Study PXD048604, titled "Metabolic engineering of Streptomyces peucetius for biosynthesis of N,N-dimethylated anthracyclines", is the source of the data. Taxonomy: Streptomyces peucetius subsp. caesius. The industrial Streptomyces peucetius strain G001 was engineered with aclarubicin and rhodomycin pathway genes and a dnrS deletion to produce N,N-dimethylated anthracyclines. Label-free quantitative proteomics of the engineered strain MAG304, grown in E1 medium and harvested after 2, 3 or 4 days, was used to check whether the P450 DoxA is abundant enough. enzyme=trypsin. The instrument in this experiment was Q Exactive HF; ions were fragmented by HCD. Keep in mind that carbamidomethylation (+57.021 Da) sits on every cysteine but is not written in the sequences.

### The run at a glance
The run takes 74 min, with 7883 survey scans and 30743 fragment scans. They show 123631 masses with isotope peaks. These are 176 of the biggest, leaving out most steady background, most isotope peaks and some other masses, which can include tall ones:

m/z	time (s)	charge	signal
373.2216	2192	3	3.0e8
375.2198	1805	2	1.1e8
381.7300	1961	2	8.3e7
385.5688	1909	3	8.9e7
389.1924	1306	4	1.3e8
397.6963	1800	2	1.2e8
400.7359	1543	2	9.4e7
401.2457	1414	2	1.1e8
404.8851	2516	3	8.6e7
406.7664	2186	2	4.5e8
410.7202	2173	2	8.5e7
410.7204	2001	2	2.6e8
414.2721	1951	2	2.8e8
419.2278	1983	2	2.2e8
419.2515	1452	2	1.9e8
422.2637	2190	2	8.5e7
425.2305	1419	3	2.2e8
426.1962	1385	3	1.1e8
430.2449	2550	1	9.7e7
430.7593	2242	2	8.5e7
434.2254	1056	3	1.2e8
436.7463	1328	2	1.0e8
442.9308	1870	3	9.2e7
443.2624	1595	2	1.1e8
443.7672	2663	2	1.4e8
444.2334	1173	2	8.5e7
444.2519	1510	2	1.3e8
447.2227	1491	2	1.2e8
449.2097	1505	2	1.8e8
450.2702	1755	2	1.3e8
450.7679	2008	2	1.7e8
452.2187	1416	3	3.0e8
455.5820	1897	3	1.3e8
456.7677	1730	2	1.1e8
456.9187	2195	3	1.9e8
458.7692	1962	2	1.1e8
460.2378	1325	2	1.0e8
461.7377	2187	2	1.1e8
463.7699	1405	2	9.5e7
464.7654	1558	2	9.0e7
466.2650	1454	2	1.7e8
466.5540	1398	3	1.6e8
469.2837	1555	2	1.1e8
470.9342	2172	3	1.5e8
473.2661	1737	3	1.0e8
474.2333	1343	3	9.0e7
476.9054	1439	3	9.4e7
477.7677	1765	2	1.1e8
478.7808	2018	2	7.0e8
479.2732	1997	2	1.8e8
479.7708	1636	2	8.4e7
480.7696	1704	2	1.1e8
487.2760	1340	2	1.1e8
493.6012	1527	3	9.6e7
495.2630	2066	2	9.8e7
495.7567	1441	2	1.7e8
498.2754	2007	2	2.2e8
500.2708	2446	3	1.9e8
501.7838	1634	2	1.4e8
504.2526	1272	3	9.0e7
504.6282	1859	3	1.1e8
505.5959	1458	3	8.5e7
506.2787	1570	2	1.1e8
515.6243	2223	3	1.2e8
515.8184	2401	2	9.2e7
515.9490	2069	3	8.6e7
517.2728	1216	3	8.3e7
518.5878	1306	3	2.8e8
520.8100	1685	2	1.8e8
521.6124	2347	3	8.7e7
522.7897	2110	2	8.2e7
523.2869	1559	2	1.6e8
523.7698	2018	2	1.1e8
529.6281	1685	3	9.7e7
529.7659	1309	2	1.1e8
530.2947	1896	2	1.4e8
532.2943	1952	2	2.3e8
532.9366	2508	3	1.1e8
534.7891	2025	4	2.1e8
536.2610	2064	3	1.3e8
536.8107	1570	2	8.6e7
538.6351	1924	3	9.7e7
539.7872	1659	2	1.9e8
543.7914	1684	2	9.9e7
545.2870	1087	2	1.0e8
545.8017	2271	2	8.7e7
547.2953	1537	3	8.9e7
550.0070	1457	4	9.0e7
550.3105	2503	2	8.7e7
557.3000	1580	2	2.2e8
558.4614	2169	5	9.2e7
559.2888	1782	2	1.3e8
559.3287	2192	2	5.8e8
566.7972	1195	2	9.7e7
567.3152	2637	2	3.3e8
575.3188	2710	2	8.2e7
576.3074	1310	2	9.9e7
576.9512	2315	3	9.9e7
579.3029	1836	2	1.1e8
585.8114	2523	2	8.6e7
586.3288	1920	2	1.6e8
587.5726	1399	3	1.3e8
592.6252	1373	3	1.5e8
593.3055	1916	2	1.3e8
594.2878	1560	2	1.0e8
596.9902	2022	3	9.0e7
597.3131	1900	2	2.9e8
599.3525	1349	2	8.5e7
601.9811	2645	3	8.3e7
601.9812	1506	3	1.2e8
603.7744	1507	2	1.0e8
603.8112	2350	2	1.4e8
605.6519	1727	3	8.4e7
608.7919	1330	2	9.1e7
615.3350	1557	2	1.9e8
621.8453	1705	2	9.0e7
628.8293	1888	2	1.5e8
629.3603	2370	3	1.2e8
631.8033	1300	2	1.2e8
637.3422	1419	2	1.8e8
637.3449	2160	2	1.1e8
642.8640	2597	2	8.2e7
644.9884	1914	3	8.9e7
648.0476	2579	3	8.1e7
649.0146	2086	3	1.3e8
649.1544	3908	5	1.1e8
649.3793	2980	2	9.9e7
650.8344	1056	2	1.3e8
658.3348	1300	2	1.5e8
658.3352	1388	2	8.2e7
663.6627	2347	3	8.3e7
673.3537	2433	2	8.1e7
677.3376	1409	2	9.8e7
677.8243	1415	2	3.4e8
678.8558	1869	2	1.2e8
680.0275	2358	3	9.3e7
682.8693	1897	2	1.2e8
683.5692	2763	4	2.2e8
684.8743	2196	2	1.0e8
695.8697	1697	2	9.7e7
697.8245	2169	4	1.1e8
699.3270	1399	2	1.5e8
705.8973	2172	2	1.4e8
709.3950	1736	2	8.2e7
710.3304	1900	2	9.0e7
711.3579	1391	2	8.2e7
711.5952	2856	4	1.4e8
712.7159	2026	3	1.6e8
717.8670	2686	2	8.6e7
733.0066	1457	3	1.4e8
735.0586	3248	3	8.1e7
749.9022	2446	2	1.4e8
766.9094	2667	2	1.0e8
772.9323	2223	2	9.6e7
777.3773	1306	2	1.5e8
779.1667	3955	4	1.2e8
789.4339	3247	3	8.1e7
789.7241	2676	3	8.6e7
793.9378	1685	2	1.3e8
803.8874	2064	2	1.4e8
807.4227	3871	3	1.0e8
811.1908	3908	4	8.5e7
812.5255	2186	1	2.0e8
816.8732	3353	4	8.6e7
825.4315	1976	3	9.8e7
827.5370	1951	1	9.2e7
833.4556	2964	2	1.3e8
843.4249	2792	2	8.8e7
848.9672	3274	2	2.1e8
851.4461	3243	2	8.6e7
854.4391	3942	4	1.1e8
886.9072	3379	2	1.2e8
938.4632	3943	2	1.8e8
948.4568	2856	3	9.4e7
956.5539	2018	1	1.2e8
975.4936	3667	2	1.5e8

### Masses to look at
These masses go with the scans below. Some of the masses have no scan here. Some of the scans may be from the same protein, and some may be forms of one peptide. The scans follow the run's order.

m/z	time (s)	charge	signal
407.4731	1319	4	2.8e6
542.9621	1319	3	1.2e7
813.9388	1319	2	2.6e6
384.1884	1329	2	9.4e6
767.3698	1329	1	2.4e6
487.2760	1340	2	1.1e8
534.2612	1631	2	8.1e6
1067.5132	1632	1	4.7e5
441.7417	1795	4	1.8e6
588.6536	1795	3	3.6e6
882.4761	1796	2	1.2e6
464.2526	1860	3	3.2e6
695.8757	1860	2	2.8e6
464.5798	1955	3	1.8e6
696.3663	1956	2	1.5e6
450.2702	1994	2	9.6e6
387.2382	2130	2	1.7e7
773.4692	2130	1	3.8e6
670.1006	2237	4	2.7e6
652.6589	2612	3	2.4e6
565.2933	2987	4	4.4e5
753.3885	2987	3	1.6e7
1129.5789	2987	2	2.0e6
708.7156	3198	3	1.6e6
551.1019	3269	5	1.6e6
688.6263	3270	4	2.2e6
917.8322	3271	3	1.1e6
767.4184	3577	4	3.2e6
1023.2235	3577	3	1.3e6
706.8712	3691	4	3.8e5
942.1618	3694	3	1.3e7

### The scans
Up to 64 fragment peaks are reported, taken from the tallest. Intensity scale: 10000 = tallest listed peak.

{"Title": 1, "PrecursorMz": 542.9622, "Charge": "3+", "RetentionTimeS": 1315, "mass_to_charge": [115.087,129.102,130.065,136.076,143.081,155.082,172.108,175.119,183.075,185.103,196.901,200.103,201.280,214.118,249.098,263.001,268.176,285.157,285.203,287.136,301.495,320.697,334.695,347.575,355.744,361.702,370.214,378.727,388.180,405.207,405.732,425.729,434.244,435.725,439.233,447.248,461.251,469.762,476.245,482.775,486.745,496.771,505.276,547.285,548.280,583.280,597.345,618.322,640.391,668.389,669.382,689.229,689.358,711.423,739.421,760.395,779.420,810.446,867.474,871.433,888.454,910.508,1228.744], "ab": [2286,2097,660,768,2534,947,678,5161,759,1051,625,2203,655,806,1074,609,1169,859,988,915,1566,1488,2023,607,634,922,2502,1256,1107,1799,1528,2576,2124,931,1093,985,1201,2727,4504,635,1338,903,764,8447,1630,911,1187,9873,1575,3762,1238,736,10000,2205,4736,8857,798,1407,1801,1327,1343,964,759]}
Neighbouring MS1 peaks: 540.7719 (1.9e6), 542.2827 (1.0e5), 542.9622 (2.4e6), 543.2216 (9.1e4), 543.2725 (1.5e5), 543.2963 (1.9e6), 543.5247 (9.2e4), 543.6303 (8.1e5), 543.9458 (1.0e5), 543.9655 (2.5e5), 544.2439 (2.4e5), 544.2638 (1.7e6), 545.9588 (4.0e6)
Likeliest peptide: KRPGSAAAQAAAAATER - firm
Peaks accounted for:
y1: 175.119
y3: 405.207
y4: 476.245
y5: 547.285
y6: 618.322
y7: 689.358
y8: 760.395
y9: 888.454
b2: 285.203
b6: 597.345
b7: 668.389
b7²⁺: 334.695
b8: 739.421
b8²⁺: 370.214
b9: 867.474
b9²⁺: 434.244
b10²⁺: 469.762
b11²⁺: 505.276
y2-NH3: 287.136
y3-NH3: 388.180
y9-NH3: 871.433
y9-H2O²⁺: 435.725
b2-NH3: 268.176
b8-NH3²⁺: 361.702
b9-NH3²⁺: 425.729
b10-NH3²⁺: 461.251
b11-NH3²⁺: 496.771
a7: 640.391
a8: 711.423
internal-AA-CO: 115.087
internal-AA: 143.081
internal-PG: 155.082
internal-AQ-CO: 172.108
internal-AQ: 200.103
internal-AAA: 214.118
internal-AAAA: 285.157

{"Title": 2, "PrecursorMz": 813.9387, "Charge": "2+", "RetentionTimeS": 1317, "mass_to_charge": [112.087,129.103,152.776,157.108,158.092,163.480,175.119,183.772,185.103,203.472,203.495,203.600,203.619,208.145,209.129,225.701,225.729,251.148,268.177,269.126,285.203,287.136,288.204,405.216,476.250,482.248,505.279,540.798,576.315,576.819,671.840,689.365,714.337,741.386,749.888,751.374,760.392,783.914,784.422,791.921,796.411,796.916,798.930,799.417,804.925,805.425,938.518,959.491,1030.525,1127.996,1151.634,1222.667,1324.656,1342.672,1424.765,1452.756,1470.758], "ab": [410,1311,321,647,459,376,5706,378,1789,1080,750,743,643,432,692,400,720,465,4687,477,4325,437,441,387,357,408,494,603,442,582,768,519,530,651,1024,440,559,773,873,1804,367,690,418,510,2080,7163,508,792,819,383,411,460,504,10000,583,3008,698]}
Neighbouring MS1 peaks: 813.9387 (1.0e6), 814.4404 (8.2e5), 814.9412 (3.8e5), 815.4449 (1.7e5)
Same neutral mass as scan 1, in a different charge state and at about the same time. Shared peaks include that scan's b2, b11²⁺, y1, y3, y4, y7 and y8.
Likeliest peptide: KRPGSAAAQAAAAATER - firm
Peaks accounted for:
y1: 175.119
y3: 405.216
y4: 476.250
y7: 689.365
y8: 760.392
y10: 959.491
y11: 1030.525
y15: 1342.672
y15²⁺: 671.840
y16²⁺: 749.888
b2: 285.203
b10: 938.518
b11²⁺: 505.279
b12²⁺: 540.798
b13: 1151.634
b13²⁺: 576.315
b14: 1222.667
b16: 1452.756
y1-H2O: 157.108
y1-NH3: 158.092
y2-NH3: 287.136
y15-H2O: 1324.656
y16-NH3²⁺: 741.386
b2-NH3: 268.177
a16: 1424.765
p-H2O²⁺: 804.925
p-NH3²⁺: 805.425
imm R-NH3: 112.087
b13²⁺ isotope: 576.819

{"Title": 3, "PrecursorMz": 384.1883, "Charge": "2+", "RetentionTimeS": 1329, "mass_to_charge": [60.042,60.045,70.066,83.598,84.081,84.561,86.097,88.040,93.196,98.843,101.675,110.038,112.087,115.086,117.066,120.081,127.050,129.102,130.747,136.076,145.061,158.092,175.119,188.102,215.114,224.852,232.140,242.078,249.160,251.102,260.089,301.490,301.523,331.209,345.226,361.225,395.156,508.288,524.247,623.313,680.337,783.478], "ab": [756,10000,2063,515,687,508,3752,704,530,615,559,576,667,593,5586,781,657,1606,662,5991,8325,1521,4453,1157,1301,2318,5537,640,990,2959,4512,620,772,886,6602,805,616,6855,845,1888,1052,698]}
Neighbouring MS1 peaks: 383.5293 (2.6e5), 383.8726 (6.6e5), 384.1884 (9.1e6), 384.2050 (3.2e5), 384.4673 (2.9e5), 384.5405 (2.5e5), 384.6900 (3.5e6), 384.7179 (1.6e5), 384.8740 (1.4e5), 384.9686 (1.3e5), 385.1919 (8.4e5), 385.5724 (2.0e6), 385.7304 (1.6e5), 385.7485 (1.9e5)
Likeliest peptide: SGDYLGR - firm
Protein: Elongation factor P (efp, A0ABY6I264)
Peaks accounted for:
y1: 175.119
y2: 232.140
y3: 345.226
y4: 508.288
y5: 623.313
y6: 680.337
b2: 145.061
b3: 260.089
y1-NH3: 158.092
y2-NH3: 215.114
b2-H2O: 127.050
b3-H2O: 242.078
a1: 60.045
a2: 117.066
imm L/I: 86.097
imm D: 88.040
imm R-NH3: 112.087
imm Y: 136.076

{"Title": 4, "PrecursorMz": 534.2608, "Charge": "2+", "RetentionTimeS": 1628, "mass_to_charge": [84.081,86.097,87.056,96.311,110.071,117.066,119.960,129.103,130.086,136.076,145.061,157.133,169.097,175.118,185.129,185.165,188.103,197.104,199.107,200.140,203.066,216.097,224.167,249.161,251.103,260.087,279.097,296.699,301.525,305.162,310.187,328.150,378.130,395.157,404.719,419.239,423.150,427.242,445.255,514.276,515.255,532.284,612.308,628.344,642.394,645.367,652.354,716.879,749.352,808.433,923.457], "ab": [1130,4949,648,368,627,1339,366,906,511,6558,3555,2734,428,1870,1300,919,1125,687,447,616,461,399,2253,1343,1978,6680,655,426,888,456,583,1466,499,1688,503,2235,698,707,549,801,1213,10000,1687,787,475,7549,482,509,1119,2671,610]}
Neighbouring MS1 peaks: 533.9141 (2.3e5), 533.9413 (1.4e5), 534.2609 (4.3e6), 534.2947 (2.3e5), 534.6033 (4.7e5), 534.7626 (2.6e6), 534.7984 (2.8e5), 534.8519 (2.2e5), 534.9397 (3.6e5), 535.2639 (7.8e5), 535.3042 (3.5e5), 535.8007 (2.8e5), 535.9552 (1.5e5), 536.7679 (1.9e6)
Against scan 3, this peptide measures about 300.14 Da heavier. The peaks in common include that scan's b2 and b3. Moved by the same mass: scan 3's y2 to 532.284 (y5 here), y3 to 645.367 (y6 here), y4 to 808.433 (y7 here), y5 to 923.457 (y8 here).
Likeliest peptide: SGDYLGRVNS - firm
Protein: Elongation factor P (efp, A0ABY6I264)
Peaks accounted for:
y5: 532.284
y6: 645.367
y7: 808.433
y7²⁺: 404.719
y8: 923.457
b2: 145.061
b3: 260.087
b4: 423.150
b7: 749.352
y2-NH3: 203.066
y5-H2O: 514.276
y5-NH3: 515.255
y6-NH3: 628.344
a2: 117.066
a4: 395.157
internal-DY-CO: 251.103
internal-DY: 279.097
internal-GRVN: 427.242
imm L/I: 86.097
imm N: 87.056
imm Y: 136.076

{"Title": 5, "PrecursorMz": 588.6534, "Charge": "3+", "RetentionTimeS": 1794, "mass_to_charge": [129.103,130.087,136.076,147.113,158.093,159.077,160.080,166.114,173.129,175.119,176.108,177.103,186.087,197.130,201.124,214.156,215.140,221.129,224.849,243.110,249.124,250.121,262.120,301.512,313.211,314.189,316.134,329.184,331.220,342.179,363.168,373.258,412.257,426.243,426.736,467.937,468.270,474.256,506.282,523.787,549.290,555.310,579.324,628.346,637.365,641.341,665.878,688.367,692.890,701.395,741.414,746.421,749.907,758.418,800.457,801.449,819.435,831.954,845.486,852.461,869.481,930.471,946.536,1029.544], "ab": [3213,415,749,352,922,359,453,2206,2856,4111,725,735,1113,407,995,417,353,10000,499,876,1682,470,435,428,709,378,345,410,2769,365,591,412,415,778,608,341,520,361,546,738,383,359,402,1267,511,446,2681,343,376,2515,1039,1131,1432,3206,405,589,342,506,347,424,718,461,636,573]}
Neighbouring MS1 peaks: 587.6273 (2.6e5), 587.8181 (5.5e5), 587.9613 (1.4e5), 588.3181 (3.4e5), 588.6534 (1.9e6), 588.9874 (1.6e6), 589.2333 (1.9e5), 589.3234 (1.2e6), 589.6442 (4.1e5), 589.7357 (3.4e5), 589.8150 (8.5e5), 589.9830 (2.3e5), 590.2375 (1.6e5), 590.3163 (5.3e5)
Likeliest peptide: TFNAGVKVETATVDRR - firm
Protein: Elongation factor P (efp, A0ABY6I264)
Peaks accounted for:
y1: 175.119
y2: 331.220
y2²⁺: 166.114
y8²⁺: 474.256
y9²⁺: 523.787
y11²⁺: 637.365
y12²⁺: 665.878
y13²⁺: 701.395
y13³⁺: 467.937
y14²⁺: 758.418
y15²⁺: 831.954
b2: 249.124
b3: 363.168
y1-NH3: 158.093
y2-H2O: 313.211
y8-NH3: 930.471
y10-NH3²⁺: 579.324
y13-NH3²⁺: 692.890
y14-NH3²⁺: 749.907
b10-H2O: 1029.544
a2: 221.129
internal-TV-CO: 173.129
internal-NA: 186.087
internal-TV: 201.124
internal-NAG: 243.110
internal-FN: 262.120
internal-NAGV: 342.179
y13³⁺ isotope: 468.270

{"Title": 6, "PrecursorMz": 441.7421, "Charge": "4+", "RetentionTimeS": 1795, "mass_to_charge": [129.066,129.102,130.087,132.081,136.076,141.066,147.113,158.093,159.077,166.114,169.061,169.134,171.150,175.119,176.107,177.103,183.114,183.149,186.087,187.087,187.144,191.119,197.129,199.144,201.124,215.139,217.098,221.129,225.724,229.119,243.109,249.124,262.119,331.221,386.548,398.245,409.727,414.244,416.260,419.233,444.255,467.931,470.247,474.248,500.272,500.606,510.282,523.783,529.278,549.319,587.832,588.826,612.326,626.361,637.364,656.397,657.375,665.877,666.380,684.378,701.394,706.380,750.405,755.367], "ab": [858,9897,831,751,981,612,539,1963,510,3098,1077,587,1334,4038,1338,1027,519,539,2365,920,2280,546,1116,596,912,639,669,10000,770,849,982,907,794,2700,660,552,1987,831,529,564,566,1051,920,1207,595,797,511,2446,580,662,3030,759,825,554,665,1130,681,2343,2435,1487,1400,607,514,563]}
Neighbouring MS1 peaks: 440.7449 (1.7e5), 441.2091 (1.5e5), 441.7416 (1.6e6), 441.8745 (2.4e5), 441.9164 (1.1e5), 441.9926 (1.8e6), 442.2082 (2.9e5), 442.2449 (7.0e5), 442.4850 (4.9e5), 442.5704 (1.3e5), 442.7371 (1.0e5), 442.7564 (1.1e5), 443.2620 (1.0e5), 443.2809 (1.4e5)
The same neutral mass as scan 5, in a different charge state and at about the same time. Shared peaks include that scan's y2, y2²⁺, y8²⁺, y9²⁺, y11²⁺, y12²⁺, y13²⁺ and y13³⁺.
Likeliest peptide: TFNAGVKVETATVDRR - firm
Protein: Elongation factor P (efp, A0ABY6I264)
Peaks accounted for:
y1: 175.119
y2: 331.221
y2²⁺: 166.114
y7²⁺: 409.727
y8²⁺: 474.248
y9²⁺: 523.783
y10²⁺: 587.832
y11²⁺: 637.364
y12²⁺: 665.877
y12³⁺: 444.255
y13²⁺: 701.394
y13³⁺: 467.931
b2: 249.124
y1-NH3: 158.093
a2: 221.129
internal-AG: 129.066
internal-TV-H2O: 183.114
internal-NA: 186.087
internal-TV: 201.124
internal-VE: 229.119
internal-NAG: 243.109
internal-FN: 262.119
y12²⁺ isotope: 666.380

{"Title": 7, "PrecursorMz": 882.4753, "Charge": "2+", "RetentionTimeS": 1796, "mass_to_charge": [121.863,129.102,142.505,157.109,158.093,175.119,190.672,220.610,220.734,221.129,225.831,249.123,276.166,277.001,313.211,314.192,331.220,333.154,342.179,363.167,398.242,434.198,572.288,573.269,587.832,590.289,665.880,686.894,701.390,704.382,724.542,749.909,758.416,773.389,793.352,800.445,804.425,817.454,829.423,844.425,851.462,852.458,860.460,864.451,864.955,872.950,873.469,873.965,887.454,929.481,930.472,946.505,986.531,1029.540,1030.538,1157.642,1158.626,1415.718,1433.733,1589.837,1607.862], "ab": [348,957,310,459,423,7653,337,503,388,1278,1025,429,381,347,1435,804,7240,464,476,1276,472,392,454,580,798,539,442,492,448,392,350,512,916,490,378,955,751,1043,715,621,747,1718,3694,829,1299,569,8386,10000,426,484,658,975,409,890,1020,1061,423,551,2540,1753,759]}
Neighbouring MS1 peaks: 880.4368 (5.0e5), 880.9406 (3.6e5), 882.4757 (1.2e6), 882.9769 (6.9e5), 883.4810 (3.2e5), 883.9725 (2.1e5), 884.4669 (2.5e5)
Same neutral mass as scan 5, at another charge and at about the same time. The peaks in common include scan 5's b2, b3, y1, y2, y12²⁺, y13²⁺ and y14²⁺.
Likeliest peptide: TFNAGVKVETATVDRR - firm
Protein: Elongation factor P (efp, A0ABY6I264)
Peaks accounted for:
y1: 175.119
y2: 331.220
y10²⁺: 587.832
y12²⁺: 665.880
y13²⁺: 701.390
y14²⁺: 758.416
b2: 249.123
b3: 363.167
b4: 434.198
b6: 590.289
b8: 817.454
b9: 946.505
b14: 1433.733
b15: 1589.837
y1-H2O: 157.109
y1-NH3: 158.093
y2-H2O: 313.211
y2-NH3: 314.192
y8-NH3: 930.472
y10-NH3: 1157.642
y14-NH3²⁺: 749.909
b6-H2O: 572.288
b6-NH3: 573.269
b8-NH3: 800.445
b9-NH3: 929.481
b10-H2O: 1029.540
b10-NH3: 1030.538
b14-H2O: 1415.718
a2: 221.129
p-H2O²⁺: 873.469
p-NH3²⁺: 873.965
internal-FNA: 333.154
internal-NAGV: 342.179

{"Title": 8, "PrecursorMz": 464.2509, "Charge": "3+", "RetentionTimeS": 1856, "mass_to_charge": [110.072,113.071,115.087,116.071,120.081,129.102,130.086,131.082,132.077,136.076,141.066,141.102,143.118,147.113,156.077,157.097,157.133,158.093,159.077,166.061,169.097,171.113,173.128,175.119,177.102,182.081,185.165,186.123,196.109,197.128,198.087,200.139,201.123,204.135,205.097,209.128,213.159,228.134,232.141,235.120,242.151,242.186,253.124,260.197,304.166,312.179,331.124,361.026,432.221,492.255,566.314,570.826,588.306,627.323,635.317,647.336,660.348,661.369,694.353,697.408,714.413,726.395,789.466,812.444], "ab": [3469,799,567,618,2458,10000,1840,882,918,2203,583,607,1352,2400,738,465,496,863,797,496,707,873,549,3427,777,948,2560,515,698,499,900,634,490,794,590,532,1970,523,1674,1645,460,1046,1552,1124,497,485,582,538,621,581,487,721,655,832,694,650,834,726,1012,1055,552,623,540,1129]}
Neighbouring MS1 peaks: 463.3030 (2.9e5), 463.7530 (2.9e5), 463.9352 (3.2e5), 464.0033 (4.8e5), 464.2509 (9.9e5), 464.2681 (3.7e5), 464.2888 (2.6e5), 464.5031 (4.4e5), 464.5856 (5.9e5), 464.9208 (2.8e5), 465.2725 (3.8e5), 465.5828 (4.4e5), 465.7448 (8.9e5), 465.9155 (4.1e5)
Likeliest peptide: ASTNDLKNGMVLK - good
Protein: Elongation factor P (efp, A0ABY6I264)
Peaks accounted for:
y1: 147.113
y2: 260.197
y6: 661.369
y7: 789.466
y10²⁺: 566.314
y12²⁺: 660.348
b2: 159.077
y1-H2O: 129.102
y1-NH3: 130.086
y2-H2O: 242.186
b2-H2O: 141.066
a2: 131.082

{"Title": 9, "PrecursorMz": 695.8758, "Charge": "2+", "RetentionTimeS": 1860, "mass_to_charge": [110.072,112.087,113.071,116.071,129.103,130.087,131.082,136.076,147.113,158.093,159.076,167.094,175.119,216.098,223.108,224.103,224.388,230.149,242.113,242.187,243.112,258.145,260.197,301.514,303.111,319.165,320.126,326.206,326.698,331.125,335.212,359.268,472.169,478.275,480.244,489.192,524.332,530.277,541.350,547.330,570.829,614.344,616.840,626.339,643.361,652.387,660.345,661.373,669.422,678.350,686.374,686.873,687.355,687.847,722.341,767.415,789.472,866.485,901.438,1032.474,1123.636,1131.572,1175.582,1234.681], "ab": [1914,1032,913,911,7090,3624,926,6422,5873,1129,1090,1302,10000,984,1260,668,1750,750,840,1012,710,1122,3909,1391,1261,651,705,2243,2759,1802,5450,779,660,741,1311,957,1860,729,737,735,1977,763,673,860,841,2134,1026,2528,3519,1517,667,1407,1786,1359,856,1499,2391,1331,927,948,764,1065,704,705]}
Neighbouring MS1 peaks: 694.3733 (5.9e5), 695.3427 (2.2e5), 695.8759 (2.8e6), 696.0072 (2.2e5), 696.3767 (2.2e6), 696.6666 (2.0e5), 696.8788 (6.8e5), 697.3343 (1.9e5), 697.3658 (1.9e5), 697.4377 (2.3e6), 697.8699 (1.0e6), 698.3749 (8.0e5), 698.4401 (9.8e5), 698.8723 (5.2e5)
Same neutral mass as scan 8, at another charge and at about the same time. Shared peaks include scan 8's b2, y1, y2, y6, y7 and y12²⁺.
Likeliest peptide: ASTNDLKNGMVLK - firm
Protein: Elongation factor P (efp, A0ABY6I264)
Peaks accounted for:
y1: 147.113
y2: 260.197
y3: 359.268
y5: 547.330
y6: 661.373
y7: 789.472
y11²⁺: 616.840
y12²⁺: 660.345
b2: 159.076
b5: 489.192
b9: 901.438
b10: 1032.474
y1-H2O: 129.103
y1-NH3: 130.087
y2-H2O: 242.187
b3-H2O: 242.113
b5-NH3: 472.169
a2: 131.082
p-H2O²⁺: 686.873
p-NH3²⁺: 687.355
internal-NGM: 303.111
internal-TND: 331.125

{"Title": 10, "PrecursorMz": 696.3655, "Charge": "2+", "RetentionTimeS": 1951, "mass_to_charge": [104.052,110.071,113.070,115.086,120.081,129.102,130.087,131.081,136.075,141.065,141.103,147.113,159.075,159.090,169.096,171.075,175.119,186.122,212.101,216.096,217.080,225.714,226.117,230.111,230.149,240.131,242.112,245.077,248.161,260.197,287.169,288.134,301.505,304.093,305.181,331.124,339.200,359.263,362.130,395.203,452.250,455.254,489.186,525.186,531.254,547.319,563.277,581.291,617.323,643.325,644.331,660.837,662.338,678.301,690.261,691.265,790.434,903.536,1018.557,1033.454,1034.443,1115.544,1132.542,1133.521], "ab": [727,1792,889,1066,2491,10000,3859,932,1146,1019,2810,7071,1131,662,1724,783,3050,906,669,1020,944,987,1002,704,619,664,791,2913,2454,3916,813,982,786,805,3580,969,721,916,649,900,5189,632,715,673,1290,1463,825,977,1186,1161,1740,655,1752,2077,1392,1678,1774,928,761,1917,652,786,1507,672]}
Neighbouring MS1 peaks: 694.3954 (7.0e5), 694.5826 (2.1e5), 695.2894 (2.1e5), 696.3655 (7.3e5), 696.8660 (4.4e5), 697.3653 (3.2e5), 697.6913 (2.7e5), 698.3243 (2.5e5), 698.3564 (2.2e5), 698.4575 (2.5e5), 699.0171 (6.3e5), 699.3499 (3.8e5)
Compared with scan 9, this peptide measures about 0.98 Da heavier. Shared peaks include that scan's b2, b5, y1, y2, y3 and y5. Shifted by that mass, divided by the ion's charge: scan 9's b10 to 1033.454, y6 to 662.338, y7 to 790.434, y11²⁺ to 617.323, y12²⁺ to 660.837.
Likeliest peptide: ASTNDLKN[Deamidated]GMVLK - firm
Protein: Elongation factor P (efp, A0ABY6I264)
Peaks accounted for:
y1: 147.113
y2: 260.197
y3: 359.263
y5: 547.319
y6: 662.338
y7: 790.434
y8: 903.536
y9: 1018.557
y11²⁺: 617.323
y12²⁺: 660.837
b2: 159.075
b5: 489.186
b10: 1033.454
b11: 1132.542
y1-H2O: 129.102
y1-NH3: 130.087
b2-H2O: 141.065
b3-H2O: 242.112
a2: 131.081
internal-GMV: 288.134
internal-N[Deamidated]GM: 304.093
internal-TND: 331.124
imm M: 104.052

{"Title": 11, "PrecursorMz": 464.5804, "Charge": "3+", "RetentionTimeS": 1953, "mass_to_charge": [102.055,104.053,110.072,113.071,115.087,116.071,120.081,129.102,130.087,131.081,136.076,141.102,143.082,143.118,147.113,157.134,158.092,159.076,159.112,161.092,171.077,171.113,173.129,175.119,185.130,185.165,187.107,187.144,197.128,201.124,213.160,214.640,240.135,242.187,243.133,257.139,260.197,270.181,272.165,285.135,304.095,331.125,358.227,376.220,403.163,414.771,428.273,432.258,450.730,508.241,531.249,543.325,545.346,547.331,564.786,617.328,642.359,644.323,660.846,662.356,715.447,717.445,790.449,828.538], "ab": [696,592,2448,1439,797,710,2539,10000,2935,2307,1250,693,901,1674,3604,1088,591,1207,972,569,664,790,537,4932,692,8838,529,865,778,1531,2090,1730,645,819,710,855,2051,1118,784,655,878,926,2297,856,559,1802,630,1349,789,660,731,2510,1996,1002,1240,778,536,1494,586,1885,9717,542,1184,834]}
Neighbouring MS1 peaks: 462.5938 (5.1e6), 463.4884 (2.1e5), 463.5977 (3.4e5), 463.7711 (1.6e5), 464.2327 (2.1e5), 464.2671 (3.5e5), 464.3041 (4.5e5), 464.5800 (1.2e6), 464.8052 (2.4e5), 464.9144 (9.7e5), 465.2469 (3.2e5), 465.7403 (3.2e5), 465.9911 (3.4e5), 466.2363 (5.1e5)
Same neutral mass as scan 10, at another charge and at about the same time. Recurring here: that scan's b2, y1, y2, y5, y7, y11²⁺ and y12²⁺.
Likeliest peptide: ASTNDLKN[Deamidated]GMVLK - firm
Protein: Elongation factor P (efp, A0ABY6I264)
Peaks accounted for:
y1: 147.113
y2: 260.197
y5: 547.331
y6: 662.356
y7: 790.449
y11²⁺: 617.328
y12²⁺: 660.846
b2: 159.076
y1-H2O: 129.102
y1-NH3: 130.087
y2-H2O: 242.187
a2: 131.081
imm M: 104.053

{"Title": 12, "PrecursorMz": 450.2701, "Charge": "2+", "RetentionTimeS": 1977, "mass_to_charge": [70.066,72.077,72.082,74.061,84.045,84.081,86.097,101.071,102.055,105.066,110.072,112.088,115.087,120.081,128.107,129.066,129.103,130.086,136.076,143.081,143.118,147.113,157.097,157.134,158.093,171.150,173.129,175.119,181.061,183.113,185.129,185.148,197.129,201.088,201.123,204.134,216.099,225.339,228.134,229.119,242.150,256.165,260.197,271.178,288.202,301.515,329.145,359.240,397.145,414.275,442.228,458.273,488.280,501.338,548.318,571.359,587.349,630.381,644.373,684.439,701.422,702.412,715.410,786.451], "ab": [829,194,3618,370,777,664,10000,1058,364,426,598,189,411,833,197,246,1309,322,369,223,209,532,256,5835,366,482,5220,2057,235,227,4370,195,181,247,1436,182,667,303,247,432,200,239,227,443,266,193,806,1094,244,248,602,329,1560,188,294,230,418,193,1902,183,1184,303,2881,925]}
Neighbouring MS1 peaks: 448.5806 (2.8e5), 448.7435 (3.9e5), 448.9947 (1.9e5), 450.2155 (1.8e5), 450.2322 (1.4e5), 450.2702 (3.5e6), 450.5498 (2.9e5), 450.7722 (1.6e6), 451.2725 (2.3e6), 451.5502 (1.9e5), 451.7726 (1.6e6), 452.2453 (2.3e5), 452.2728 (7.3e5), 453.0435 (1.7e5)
Likeliest peptide: LAAGVEALR - firm
Protein: Decarboxylase (OGH68_12830, A0ABY6I5K1)
Peaks accounted for:
y1: 175.119
y2: 288.202
y3: 359.240
y4: 488.280
y5: 587.349
y6: 644.373
y7: 715.410
y8: 786.451
b2: 185.129
b3: 256.165
y1-NH3: 158.093
y2-NH3: 271.178
a2: 157.134
internal-AG-CO: 101.071
internal-AA-CO: 115.087
internal-AG: 129.066
internal-GV-CO: 129.103
internal-AA: 143.081
internal-GV: 157.097
internal-EA: 201.088
internal-VE-CO: 201.123
internal-AGV: 228.134
internal-VE: 229.119
imm V: 72.082
imm E-H2O: 84.045
imm L/I: 86.097
imm E: 102.055
imm R-NH3: 112.088

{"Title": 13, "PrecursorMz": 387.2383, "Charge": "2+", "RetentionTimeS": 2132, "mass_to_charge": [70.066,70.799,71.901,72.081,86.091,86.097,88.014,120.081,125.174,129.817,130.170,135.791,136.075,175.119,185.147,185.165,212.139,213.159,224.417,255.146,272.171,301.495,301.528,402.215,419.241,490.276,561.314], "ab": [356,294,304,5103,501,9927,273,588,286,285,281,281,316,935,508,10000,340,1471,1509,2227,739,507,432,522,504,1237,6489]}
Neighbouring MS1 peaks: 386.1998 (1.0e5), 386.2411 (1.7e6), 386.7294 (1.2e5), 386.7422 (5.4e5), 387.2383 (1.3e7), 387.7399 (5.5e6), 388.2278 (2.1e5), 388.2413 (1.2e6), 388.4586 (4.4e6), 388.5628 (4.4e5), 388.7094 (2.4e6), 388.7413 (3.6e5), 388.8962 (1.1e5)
Likeliest peptide: VIAAFPR - firm
Peaks accounted for:
y1: 175.119
y2: 272.171
y3: 419.241
y4: 490.276
y5: 561.314
b2: 213.159
y2-NH3: 255.146
y3-NH3: 402.215
a2: 185.165
imm P: 70.066
imm V: 72.081
imm L/I: 86.097
imm F: 120.081

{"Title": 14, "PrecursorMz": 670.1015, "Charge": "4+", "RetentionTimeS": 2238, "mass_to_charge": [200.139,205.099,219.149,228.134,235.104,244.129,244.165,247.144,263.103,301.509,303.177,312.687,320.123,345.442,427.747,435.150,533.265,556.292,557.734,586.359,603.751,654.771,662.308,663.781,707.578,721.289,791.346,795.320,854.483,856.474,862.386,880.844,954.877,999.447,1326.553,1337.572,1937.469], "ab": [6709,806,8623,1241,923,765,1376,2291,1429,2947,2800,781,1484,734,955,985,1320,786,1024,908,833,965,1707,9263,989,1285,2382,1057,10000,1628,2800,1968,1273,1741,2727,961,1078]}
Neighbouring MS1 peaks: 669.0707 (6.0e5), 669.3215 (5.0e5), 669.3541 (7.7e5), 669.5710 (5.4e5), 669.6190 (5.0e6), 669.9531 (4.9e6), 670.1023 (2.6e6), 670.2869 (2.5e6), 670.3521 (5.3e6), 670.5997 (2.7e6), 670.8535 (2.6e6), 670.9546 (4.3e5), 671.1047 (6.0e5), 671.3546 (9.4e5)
Likeliest peptide: unassigned

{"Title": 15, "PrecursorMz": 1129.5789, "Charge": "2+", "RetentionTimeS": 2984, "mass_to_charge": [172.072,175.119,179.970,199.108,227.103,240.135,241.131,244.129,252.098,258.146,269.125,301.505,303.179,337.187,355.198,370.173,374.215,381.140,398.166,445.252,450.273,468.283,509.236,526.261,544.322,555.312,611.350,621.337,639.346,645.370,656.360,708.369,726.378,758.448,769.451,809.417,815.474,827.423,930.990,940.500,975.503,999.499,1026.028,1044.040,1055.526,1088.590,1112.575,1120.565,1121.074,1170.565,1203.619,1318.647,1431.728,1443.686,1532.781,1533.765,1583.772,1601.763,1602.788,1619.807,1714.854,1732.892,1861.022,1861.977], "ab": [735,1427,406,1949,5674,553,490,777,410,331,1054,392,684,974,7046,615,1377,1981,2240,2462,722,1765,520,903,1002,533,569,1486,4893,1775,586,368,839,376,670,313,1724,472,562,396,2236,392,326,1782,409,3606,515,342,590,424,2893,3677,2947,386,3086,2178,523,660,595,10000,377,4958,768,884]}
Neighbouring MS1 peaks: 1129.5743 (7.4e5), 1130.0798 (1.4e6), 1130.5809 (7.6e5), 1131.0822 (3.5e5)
Likeliest peptide: GNPEKISTLDDLCGLTVAAQR - firm
Peaks accounted for:
y1: 175.119
y2: 303.179
y3: 374.215
y4: 445.252
y5: 544.322
y6: 645.370
y7: 758.448
y8: 815.474
y9: 975.503
y10: 1088.590
y11: 1203.619
y12: 1318.647
y13: 1431.728
y14: 1532.781
y15: 1619.807
y16: 1732.892
y17²⁺: 930.990
y19²⁺: 1044.040
b2: 172.072
b3: 269.125
b4: 398.166
b5: 526.261
b6: 639.346
b7: 726.378
b8: 827.423
b9: 940.500
b10: 1055.526
b11: 1170.565
b13: 1443.686
b16: 1714.854
y15-NH3: 1602.788
b3-NH3: 252.098
b4-NH3: 381.140
b5-NH3: 509.236
b6-H2O: 621.337
b7-H2O: 708.369
b8-H2O: 809.417
a3: 241.131
a4: 370.173
a6: 611.350
p-H2O²⁺: 1120.565
p-NH3²⁺: 1121.074
internal-PE-CO: 199.108
internal-PE: 227.103
internal-EK-H2O: 240.135
internal-EK: 258.146
internal-PEK-H2O: 337.187
internal-PEK: 355.198
internal-PEKI: 468.283
internal-PEKIS: 555.312
internal-PEKIST: 656.360

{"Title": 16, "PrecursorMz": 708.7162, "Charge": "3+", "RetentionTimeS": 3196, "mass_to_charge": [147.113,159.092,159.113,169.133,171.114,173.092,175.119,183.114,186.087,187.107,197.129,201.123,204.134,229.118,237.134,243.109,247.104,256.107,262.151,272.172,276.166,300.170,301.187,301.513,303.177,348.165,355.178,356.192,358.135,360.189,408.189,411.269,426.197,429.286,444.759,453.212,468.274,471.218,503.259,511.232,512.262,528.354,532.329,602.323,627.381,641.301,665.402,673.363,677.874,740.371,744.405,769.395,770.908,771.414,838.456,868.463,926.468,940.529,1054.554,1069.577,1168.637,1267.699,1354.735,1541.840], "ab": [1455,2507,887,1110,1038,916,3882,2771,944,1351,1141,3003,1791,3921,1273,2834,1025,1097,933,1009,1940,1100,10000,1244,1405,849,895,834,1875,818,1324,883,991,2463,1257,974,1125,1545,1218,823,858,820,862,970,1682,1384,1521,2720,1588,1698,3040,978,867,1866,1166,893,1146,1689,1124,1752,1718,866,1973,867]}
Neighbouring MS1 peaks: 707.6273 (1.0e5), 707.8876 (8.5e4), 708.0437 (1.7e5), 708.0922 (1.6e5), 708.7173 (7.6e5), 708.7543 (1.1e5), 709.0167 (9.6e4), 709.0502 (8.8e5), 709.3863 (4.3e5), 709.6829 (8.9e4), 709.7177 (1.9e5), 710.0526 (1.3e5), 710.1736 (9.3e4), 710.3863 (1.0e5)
Likeliest peptide: LDGGQLWSVVEFQHVKPGK - firm
Protein: Elongation factor P (efp, A0ABY6I264)
Peaks accounted for:
y1: 147.113
y2: 204.134
y3: 301.187
y4: 429.286
y5: 528.354
y6: 665.402
y8: 940.529
y9: 1069.577
y10: 1168.637
y11: 1267.699
y12: 1354.735
y12²⁺: 677.874
y13²⁺: 770.908
b2: 229.118
b5: 471.218
y2-NH3: 187.107
y4-H2O: 411.269
b5-H2O: 453.212
a2: 201.123
internal-GQ: 186.087
internal-HV: 237.134
internal-GGQ: 243.109
internal-LW-CO: 272.172
internal-LW: 300.170
internal-GGQL: 356.192
internal-DGGQ: 358.135
internal-FQHV: 512.262
imm W: 159.092

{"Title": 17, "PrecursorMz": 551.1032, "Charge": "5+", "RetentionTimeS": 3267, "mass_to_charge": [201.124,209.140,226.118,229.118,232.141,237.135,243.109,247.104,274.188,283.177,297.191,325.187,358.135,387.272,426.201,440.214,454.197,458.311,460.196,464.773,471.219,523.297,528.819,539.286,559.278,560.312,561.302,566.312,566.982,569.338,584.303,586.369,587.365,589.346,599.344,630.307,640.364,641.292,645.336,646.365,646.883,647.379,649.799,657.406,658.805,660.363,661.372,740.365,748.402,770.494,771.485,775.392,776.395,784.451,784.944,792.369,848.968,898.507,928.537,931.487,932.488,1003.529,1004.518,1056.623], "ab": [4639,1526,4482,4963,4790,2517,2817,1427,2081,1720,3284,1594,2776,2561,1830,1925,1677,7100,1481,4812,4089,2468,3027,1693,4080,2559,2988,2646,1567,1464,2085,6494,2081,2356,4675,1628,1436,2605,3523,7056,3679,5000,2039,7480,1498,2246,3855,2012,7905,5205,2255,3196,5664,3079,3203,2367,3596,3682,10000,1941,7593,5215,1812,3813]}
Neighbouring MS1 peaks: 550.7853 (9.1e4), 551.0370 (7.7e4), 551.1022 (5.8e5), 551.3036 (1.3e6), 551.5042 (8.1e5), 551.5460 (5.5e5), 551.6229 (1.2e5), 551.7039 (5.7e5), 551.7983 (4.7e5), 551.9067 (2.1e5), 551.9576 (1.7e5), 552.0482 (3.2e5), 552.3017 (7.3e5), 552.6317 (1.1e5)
Against scan 16, this peptide measures about 627.35 Da heavier. The peaks in common include that scan's b2 and b5. Moved by the same mass: scan 16's y3 to 928.537 (y9 here), y4 to 1056.623 (y10 here).
Likeliest peptide: LDGGQLWSVVEFQHVKPGKGPAFVR - firm
Protein: Elongation factor P (efp, A0ABY6I264)
Peaks accounted for:
y2: 274.188
y5: 589.346
y6: 646.365
y9: 928.537
y9²⁺: 464.773
y10: 1056.623
y10²⁺: 528.819
y12²⁺: 646.883
y14²⁺: 784.451
y14³⁺: 523.297
y15²⁺: 848.968
y15³⁺: 566.312
y16²⁺: 898.507
y16³⁺: 599.344
y18³⁺: 661.372
b2: 229.118
b5: 471.219
b6: 584.303
b5-NH3: 454.197
a2: 201.124
internal-GPA: 226.118
internal-GGQ: 243.109
internal-KPG: 283.177
internal-DGGQ: 358.135
y12²⁺ isotope: 647.379
Likely interfering peptide: KTDDVAGDGTTTATVLAQALVR (4+), giving y3 387.272, y4 458.311, y5 586.369, b6 630.307, y6 657.406

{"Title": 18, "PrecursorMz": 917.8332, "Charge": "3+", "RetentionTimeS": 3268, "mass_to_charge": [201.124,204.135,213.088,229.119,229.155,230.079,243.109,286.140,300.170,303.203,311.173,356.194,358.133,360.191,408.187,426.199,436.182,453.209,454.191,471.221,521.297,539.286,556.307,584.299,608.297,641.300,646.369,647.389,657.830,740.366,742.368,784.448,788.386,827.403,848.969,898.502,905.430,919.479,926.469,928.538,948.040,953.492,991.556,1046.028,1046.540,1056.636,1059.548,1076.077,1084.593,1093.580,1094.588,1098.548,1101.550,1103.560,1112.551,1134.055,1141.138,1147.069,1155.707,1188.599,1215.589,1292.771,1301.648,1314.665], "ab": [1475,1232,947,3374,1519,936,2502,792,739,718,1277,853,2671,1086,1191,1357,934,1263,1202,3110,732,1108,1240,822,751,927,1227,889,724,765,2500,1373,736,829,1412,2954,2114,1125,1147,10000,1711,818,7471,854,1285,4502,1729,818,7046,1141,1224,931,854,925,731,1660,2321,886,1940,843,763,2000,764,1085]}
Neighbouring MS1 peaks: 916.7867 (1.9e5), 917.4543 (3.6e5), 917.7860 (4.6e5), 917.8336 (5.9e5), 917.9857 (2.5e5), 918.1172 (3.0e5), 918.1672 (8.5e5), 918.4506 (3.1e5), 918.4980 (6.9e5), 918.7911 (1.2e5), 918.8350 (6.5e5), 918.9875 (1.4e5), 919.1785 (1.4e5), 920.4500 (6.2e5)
The same neutral mass as scan 17, in a different charge state and at about the same time. The peaks in common include that scan's b5, b6, y6, y9, y10, y14²⁺, y15²⁺ and y16²⁺.
Likeliest peptide: LDGGQLWSVVEFQHVKPGKGPAFVR - firm
Protein: Elongation factor P (efp, A0ABY6I264)
Peaks accounted for:
y6: 646.369
y9: 928.538
y10: 1056.636
y11: 1155.707
y12: 1292.771
y14²⁺: 784.448
y15²⁺: 848.969
y16²⁺: 898.502
y17²⁺: 948.040
y18²⁺: 991.556
y19²⁺: 1084.593
y20²⁺: 1141.138
b2: 229.119
b3: 286.140
b5: 471.221
b6: 584.299
y19-NH3²⁺: 1076.077
b5-H2O: 453.209
b5-NH3: 454.191
a2: 201.124
a6: 556.307
internal-DGG: 230.079
internal-GGQ: 243.109
internal-LW: 300.170
internal-GGQL: 356.194

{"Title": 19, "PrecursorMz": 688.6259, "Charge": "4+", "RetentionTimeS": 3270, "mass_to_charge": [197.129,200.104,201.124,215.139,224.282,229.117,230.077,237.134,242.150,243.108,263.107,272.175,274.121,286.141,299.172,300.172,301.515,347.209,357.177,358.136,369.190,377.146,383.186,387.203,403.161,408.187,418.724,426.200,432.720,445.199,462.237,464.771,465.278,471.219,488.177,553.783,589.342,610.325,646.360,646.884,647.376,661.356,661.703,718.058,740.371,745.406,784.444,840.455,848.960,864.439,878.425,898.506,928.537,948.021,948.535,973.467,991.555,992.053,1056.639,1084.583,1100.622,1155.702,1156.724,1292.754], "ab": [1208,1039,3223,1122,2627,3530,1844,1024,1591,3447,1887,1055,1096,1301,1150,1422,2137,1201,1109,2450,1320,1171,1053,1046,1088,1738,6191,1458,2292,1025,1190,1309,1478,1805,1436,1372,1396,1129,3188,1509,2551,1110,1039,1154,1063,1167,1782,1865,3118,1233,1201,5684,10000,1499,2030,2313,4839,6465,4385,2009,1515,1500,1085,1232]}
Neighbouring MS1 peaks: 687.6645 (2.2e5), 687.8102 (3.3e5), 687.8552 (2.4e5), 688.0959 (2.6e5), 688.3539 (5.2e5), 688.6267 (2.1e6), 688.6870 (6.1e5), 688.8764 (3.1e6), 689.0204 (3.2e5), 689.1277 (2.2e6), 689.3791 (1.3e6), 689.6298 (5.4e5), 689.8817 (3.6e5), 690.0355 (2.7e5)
The same neutral mass as scan 18, in a different charge state and at about the same time. The peaks in common include scan 18's y11, y12, y14²⁺, y15²⁺, y16²⁺, y17²⁺, y18²⁺ and y19²⁺.
Likeliest peptide: LDGGQLWSVVEFQHVKPGKGPAFVR - firm
Protein: Elongation factor P (efp, A0ABY6I264)
Peaks accounted for:
y5: 589.342
y6: 646.360
y9: 928.537
y9²⁺: 464.771
y10: 1056.639
y11: 1155.702
y12: 1292.754
y12²⁺: 646.884
y14²⁺: 784.444
y15²⁺: 848.960
y16²⁺: 898.506
y17²⁺: 948.021
y18²⁺: 991.555
y19²⁺: 1084.583
b2: 229.117
b3: 286.141
b5: 471.219
y15-NH3²⁺: 840.455
a2: 201.124
internal-DGG: 230.077
internal-HV: 237.134
internal-QL: 242.150
internal-GGQ: 243.108
internal-LW-CO: 272.175
internal-GQL: 299.172
internal-LW: 300.172
internal-DGGQ: 358.136
internal-LWS-H2O: 369.190
internal-LWS: 387.203
y18²⁺ isotope: 992.053

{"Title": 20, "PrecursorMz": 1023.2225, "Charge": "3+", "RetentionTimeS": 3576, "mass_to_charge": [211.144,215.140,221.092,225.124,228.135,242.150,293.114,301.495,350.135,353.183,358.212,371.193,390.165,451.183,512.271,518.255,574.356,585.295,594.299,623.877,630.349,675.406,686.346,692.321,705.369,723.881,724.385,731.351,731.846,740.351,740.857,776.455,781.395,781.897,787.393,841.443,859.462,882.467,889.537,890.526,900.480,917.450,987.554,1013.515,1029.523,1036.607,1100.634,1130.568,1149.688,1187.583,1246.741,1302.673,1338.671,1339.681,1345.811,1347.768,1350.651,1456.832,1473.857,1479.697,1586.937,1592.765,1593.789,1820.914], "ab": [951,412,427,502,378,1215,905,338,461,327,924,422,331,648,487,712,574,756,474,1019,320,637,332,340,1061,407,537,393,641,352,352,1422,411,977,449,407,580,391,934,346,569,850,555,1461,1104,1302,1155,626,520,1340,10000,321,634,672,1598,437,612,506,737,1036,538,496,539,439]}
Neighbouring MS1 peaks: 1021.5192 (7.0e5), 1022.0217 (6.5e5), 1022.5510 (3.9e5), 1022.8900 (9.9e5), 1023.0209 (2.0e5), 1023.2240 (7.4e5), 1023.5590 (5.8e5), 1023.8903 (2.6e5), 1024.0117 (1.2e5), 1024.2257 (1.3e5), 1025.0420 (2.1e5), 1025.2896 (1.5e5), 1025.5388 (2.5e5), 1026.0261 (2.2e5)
Likeliest peptide: STGGSKPATLETGYEIQVPLFITTGEKIK selected as M+2 - firm
Protein: Elongation factor P (efp, A0ABY6I264)
Peaks accounted for:
y5: 574.356
y6: 675.406
y7: 776.455
y8: 889.537
y9: 1036.607
y10: 1149.688
y11: 1246.741
y11²⁺: 623.877
y12: 1345.811
y13: 1473.857
y14: 1586.937
b5: 390.165
b6: 518.255
b8: 686.346
b9: 787.393
b10: 900.480
b11: 1029.523
b12: 1130.568
b13: 1187.583
b13²⁺: 594.299
b14: 1350.651
b15: 1479.697
b15²⁺: 740.351
b16: 1592.765
b26²⁺: 1339.681
y13-NH3: 1456.832
b10-H2O: 882.467
b13-H2O²⁺: 585.295
b15-H2O²⁺: 731.351
b15-NH3²⁺: 731.846
internal-PL: 211.144
internal-TL: 215.140
internal-GY: 221.092
internal-QV: 228.135
internal-IQ: 242.150
internal-YE: 293.114
internal-GYE: 350.135
internal-EIQ-H2O: 353.183
internal-PLF: 358.212
internal-EIQ: 371.193
internal-ETGY: 451.183
internal-PATLE: 512.271
b15²⁺ isotope: 740.857

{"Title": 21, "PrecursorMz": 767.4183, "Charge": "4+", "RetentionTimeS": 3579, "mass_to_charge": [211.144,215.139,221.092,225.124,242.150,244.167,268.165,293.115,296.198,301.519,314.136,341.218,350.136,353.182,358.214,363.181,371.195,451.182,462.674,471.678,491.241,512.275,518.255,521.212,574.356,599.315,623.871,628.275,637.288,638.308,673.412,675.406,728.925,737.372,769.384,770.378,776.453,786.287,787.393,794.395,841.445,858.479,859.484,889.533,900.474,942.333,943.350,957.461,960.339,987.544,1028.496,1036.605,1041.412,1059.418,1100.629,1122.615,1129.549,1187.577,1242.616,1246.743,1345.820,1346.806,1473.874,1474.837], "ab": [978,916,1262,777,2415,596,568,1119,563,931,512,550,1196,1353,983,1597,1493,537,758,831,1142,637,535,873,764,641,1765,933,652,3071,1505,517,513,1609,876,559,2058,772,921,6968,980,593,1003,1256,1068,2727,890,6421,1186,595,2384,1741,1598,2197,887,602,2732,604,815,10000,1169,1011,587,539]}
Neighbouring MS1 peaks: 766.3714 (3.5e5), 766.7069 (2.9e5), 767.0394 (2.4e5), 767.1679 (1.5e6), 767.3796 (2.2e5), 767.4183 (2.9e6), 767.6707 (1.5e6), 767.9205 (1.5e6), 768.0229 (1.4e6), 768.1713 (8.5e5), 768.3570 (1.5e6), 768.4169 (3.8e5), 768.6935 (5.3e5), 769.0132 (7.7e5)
Likeliest peptide: STGGSKPATLETGYEIQVPLFITTGEKIK selected as M+1 - good
Protein: Elongation factor P (efp, A0ABY6I264)
Peaks accounted for:
y5: 574.356
y6: 675.406
y7: 776.453
y8: 889.533
y9: 1036.605
y11: 1246.743
y11²⁺: 623.871
y12: 1345.820
y12²⁺: 673.412
y13: 1473.874
b6: 518.255
b9: 787.393
b10: 900.474
b13: 1187.577
y13-NH3²⁺: 728.925
b9-H2O: 769.384
b9-NH3: 770.378
internal-IQV: 341.218
internal-GYE: 350.136
internal-EIQ-H2O: 353.182
internal-PLF: 358.214
internal-EIQ: 371.195
internal-ETGY: 451.182
internal-PATLE: 512.275

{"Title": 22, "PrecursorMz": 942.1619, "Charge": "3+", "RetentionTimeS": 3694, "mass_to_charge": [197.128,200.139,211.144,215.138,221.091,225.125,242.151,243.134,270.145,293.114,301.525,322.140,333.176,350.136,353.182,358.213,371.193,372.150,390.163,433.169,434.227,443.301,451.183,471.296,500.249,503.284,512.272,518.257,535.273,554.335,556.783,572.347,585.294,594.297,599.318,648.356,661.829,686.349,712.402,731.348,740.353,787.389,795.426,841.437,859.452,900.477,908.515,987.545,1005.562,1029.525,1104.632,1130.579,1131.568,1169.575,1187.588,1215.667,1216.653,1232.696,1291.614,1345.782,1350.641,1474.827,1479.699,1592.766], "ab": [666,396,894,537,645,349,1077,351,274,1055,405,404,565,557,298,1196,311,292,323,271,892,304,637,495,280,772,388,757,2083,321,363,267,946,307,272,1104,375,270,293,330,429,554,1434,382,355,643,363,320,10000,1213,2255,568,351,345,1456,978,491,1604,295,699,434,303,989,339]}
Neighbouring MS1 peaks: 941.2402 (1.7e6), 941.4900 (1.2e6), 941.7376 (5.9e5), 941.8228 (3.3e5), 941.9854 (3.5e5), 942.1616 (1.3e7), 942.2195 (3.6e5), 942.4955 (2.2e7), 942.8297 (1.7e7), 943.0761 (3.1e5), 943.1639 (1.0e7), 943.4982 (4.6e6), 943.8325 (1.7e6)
Likeliest peptide: STGGSKPATLETGYEIQVPLFITTGEK - firm
Protein: Elongation factor P (efp, A0ABY6I264)
Peaks accounted for:
y3: 333.176
y4: 434.227
y5: 535.273
y6: 648.356
y7: 795.426
y8: 908.515
y9: 1005.562
y9²⁺: 503.284
y10: 1104.632
y11: 1232.696
y12: 1345.782
y13: 1474.827
b5: 390.163
b6: 518.257
b8: 686.349
b9: 787.389
b10: 900.477
b11: 1029.525
b12: 1130.579
b13: 1187.588
b13²⁺: 594.297
b14: 1350.641
b15: 1479.699
b15²⁺: 740.353
b16: 1592.766
y9-H2O: 987.545
y11-NH3: 1215.667
b5-H2O: 372.150
b6-H2O: 500.249
b12-H2O²⁺: 556.783
b13-H2O: 1169.575
b13-H2O²⁺: 585.294
b15-H2O²⁺: 731.348
internal-VP: 197.128
internal-PL: 211.144
internal-TL: 215.138
internal-GY: 221.091
internal-LE-H2O: 225.125
internal-IQ: 242.151
internal-LE: 243.134
internal-PAT: 270.145
internal-YE: 293.114
internal-TGY: 322.140
internal-GYE: 350.136
internal-EIQ-H2O: 353.182
internal-PLF: 358.213
internal-EIQ: 371.193
internal-ETGY: 451.183
internal-PLFI: 471.296
internal-PATLE: 512.272
internal-PLFIT: 572.347

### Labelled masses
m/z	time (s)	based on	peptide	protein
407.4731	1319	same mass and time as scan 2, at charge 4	KRPGSAAAQAAAAATER	-
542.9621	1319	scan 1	KRPGSAAAQAAAAATER	-
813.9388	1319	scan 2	KRPGSAAAQAAAAATER	-
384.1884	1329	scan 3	SGDYLGR	efp
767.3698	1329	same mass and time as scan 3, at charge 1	SGDYLGR	efp
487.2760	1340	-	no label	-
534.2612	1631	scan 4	SGDYLGRVNS	efp
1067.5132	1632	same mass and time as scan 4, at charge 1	SGDYLGRVNS	efp
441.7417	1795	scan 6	TFNAGVKVETATVDRR	efp
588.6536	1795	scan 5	TFNAGVKVETATVDRR	efp
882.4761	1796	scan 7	TFNAGVKVETATVDRR	efp
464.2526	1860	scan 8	ASTNDLKNGMVLK	efp
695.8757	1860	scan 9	ASTNDLKNGMVLK	efp
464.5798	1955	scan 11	ASTNDLKN[Deamidated]GMVLK	efp
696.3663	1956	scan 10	ASTNDLKN[Deamidated]GMVLK	efp
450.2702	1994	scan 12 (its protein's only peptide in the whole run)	LAAGVEALR	Decarboxylase (A0ABY6I5K1) (rests on one peptide)
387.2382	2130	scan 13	VIAAFPR	-
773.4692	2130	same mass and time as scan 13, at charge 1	VIAAFPR	-
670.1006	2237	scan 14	no label	-
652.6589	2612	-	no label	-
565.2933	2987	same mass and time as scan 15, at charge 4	GNPEKISTLDDLCGLTVAAQR	-
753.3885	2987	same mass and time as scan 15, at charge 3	GNPEKISTLDDLCGLTVAAQR	-
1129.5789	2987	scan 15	GNPEKISTLDDLCGLTVAAQR	-
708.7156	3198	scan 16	LDGGQLWSVVEFQHVKPGK	efp
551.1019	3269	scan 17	LDGGQLWSVVEFQHVKPGKGPAFVR	efp
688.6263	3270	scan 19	LDGGQLWSVVEFQHVKPGKGPAFVR	efp
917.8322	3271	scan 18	LDGGQLWSVVEFQHVKPGKGPAFVR	efp
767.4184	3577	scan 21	STGGSKPATLETGYEIQVPLFITTGEKIK selected as M+1	efp
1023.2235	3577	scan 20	STGGSKPATLETGYEIQVPLFITTGEKIK selected as M+2	efp
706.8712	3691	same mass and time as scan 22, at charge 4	STGGSKPATLETGYEIQVPLFITTGEK	efp
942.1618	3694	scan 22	STGGSKPATLETGYEIQVPLFITTGEK	efp

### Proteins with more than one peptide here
- Scans 3, 4, 5, 6, 7, 8, 9, 10, 11, 16, 17, 18, 19, 20, 21 and 22: 8 peptides of Elongation factor P (efp, A0ABY6I264). These scans cover residues 2-39, 54-69, 146-174 and 179-188 of its 188 residues.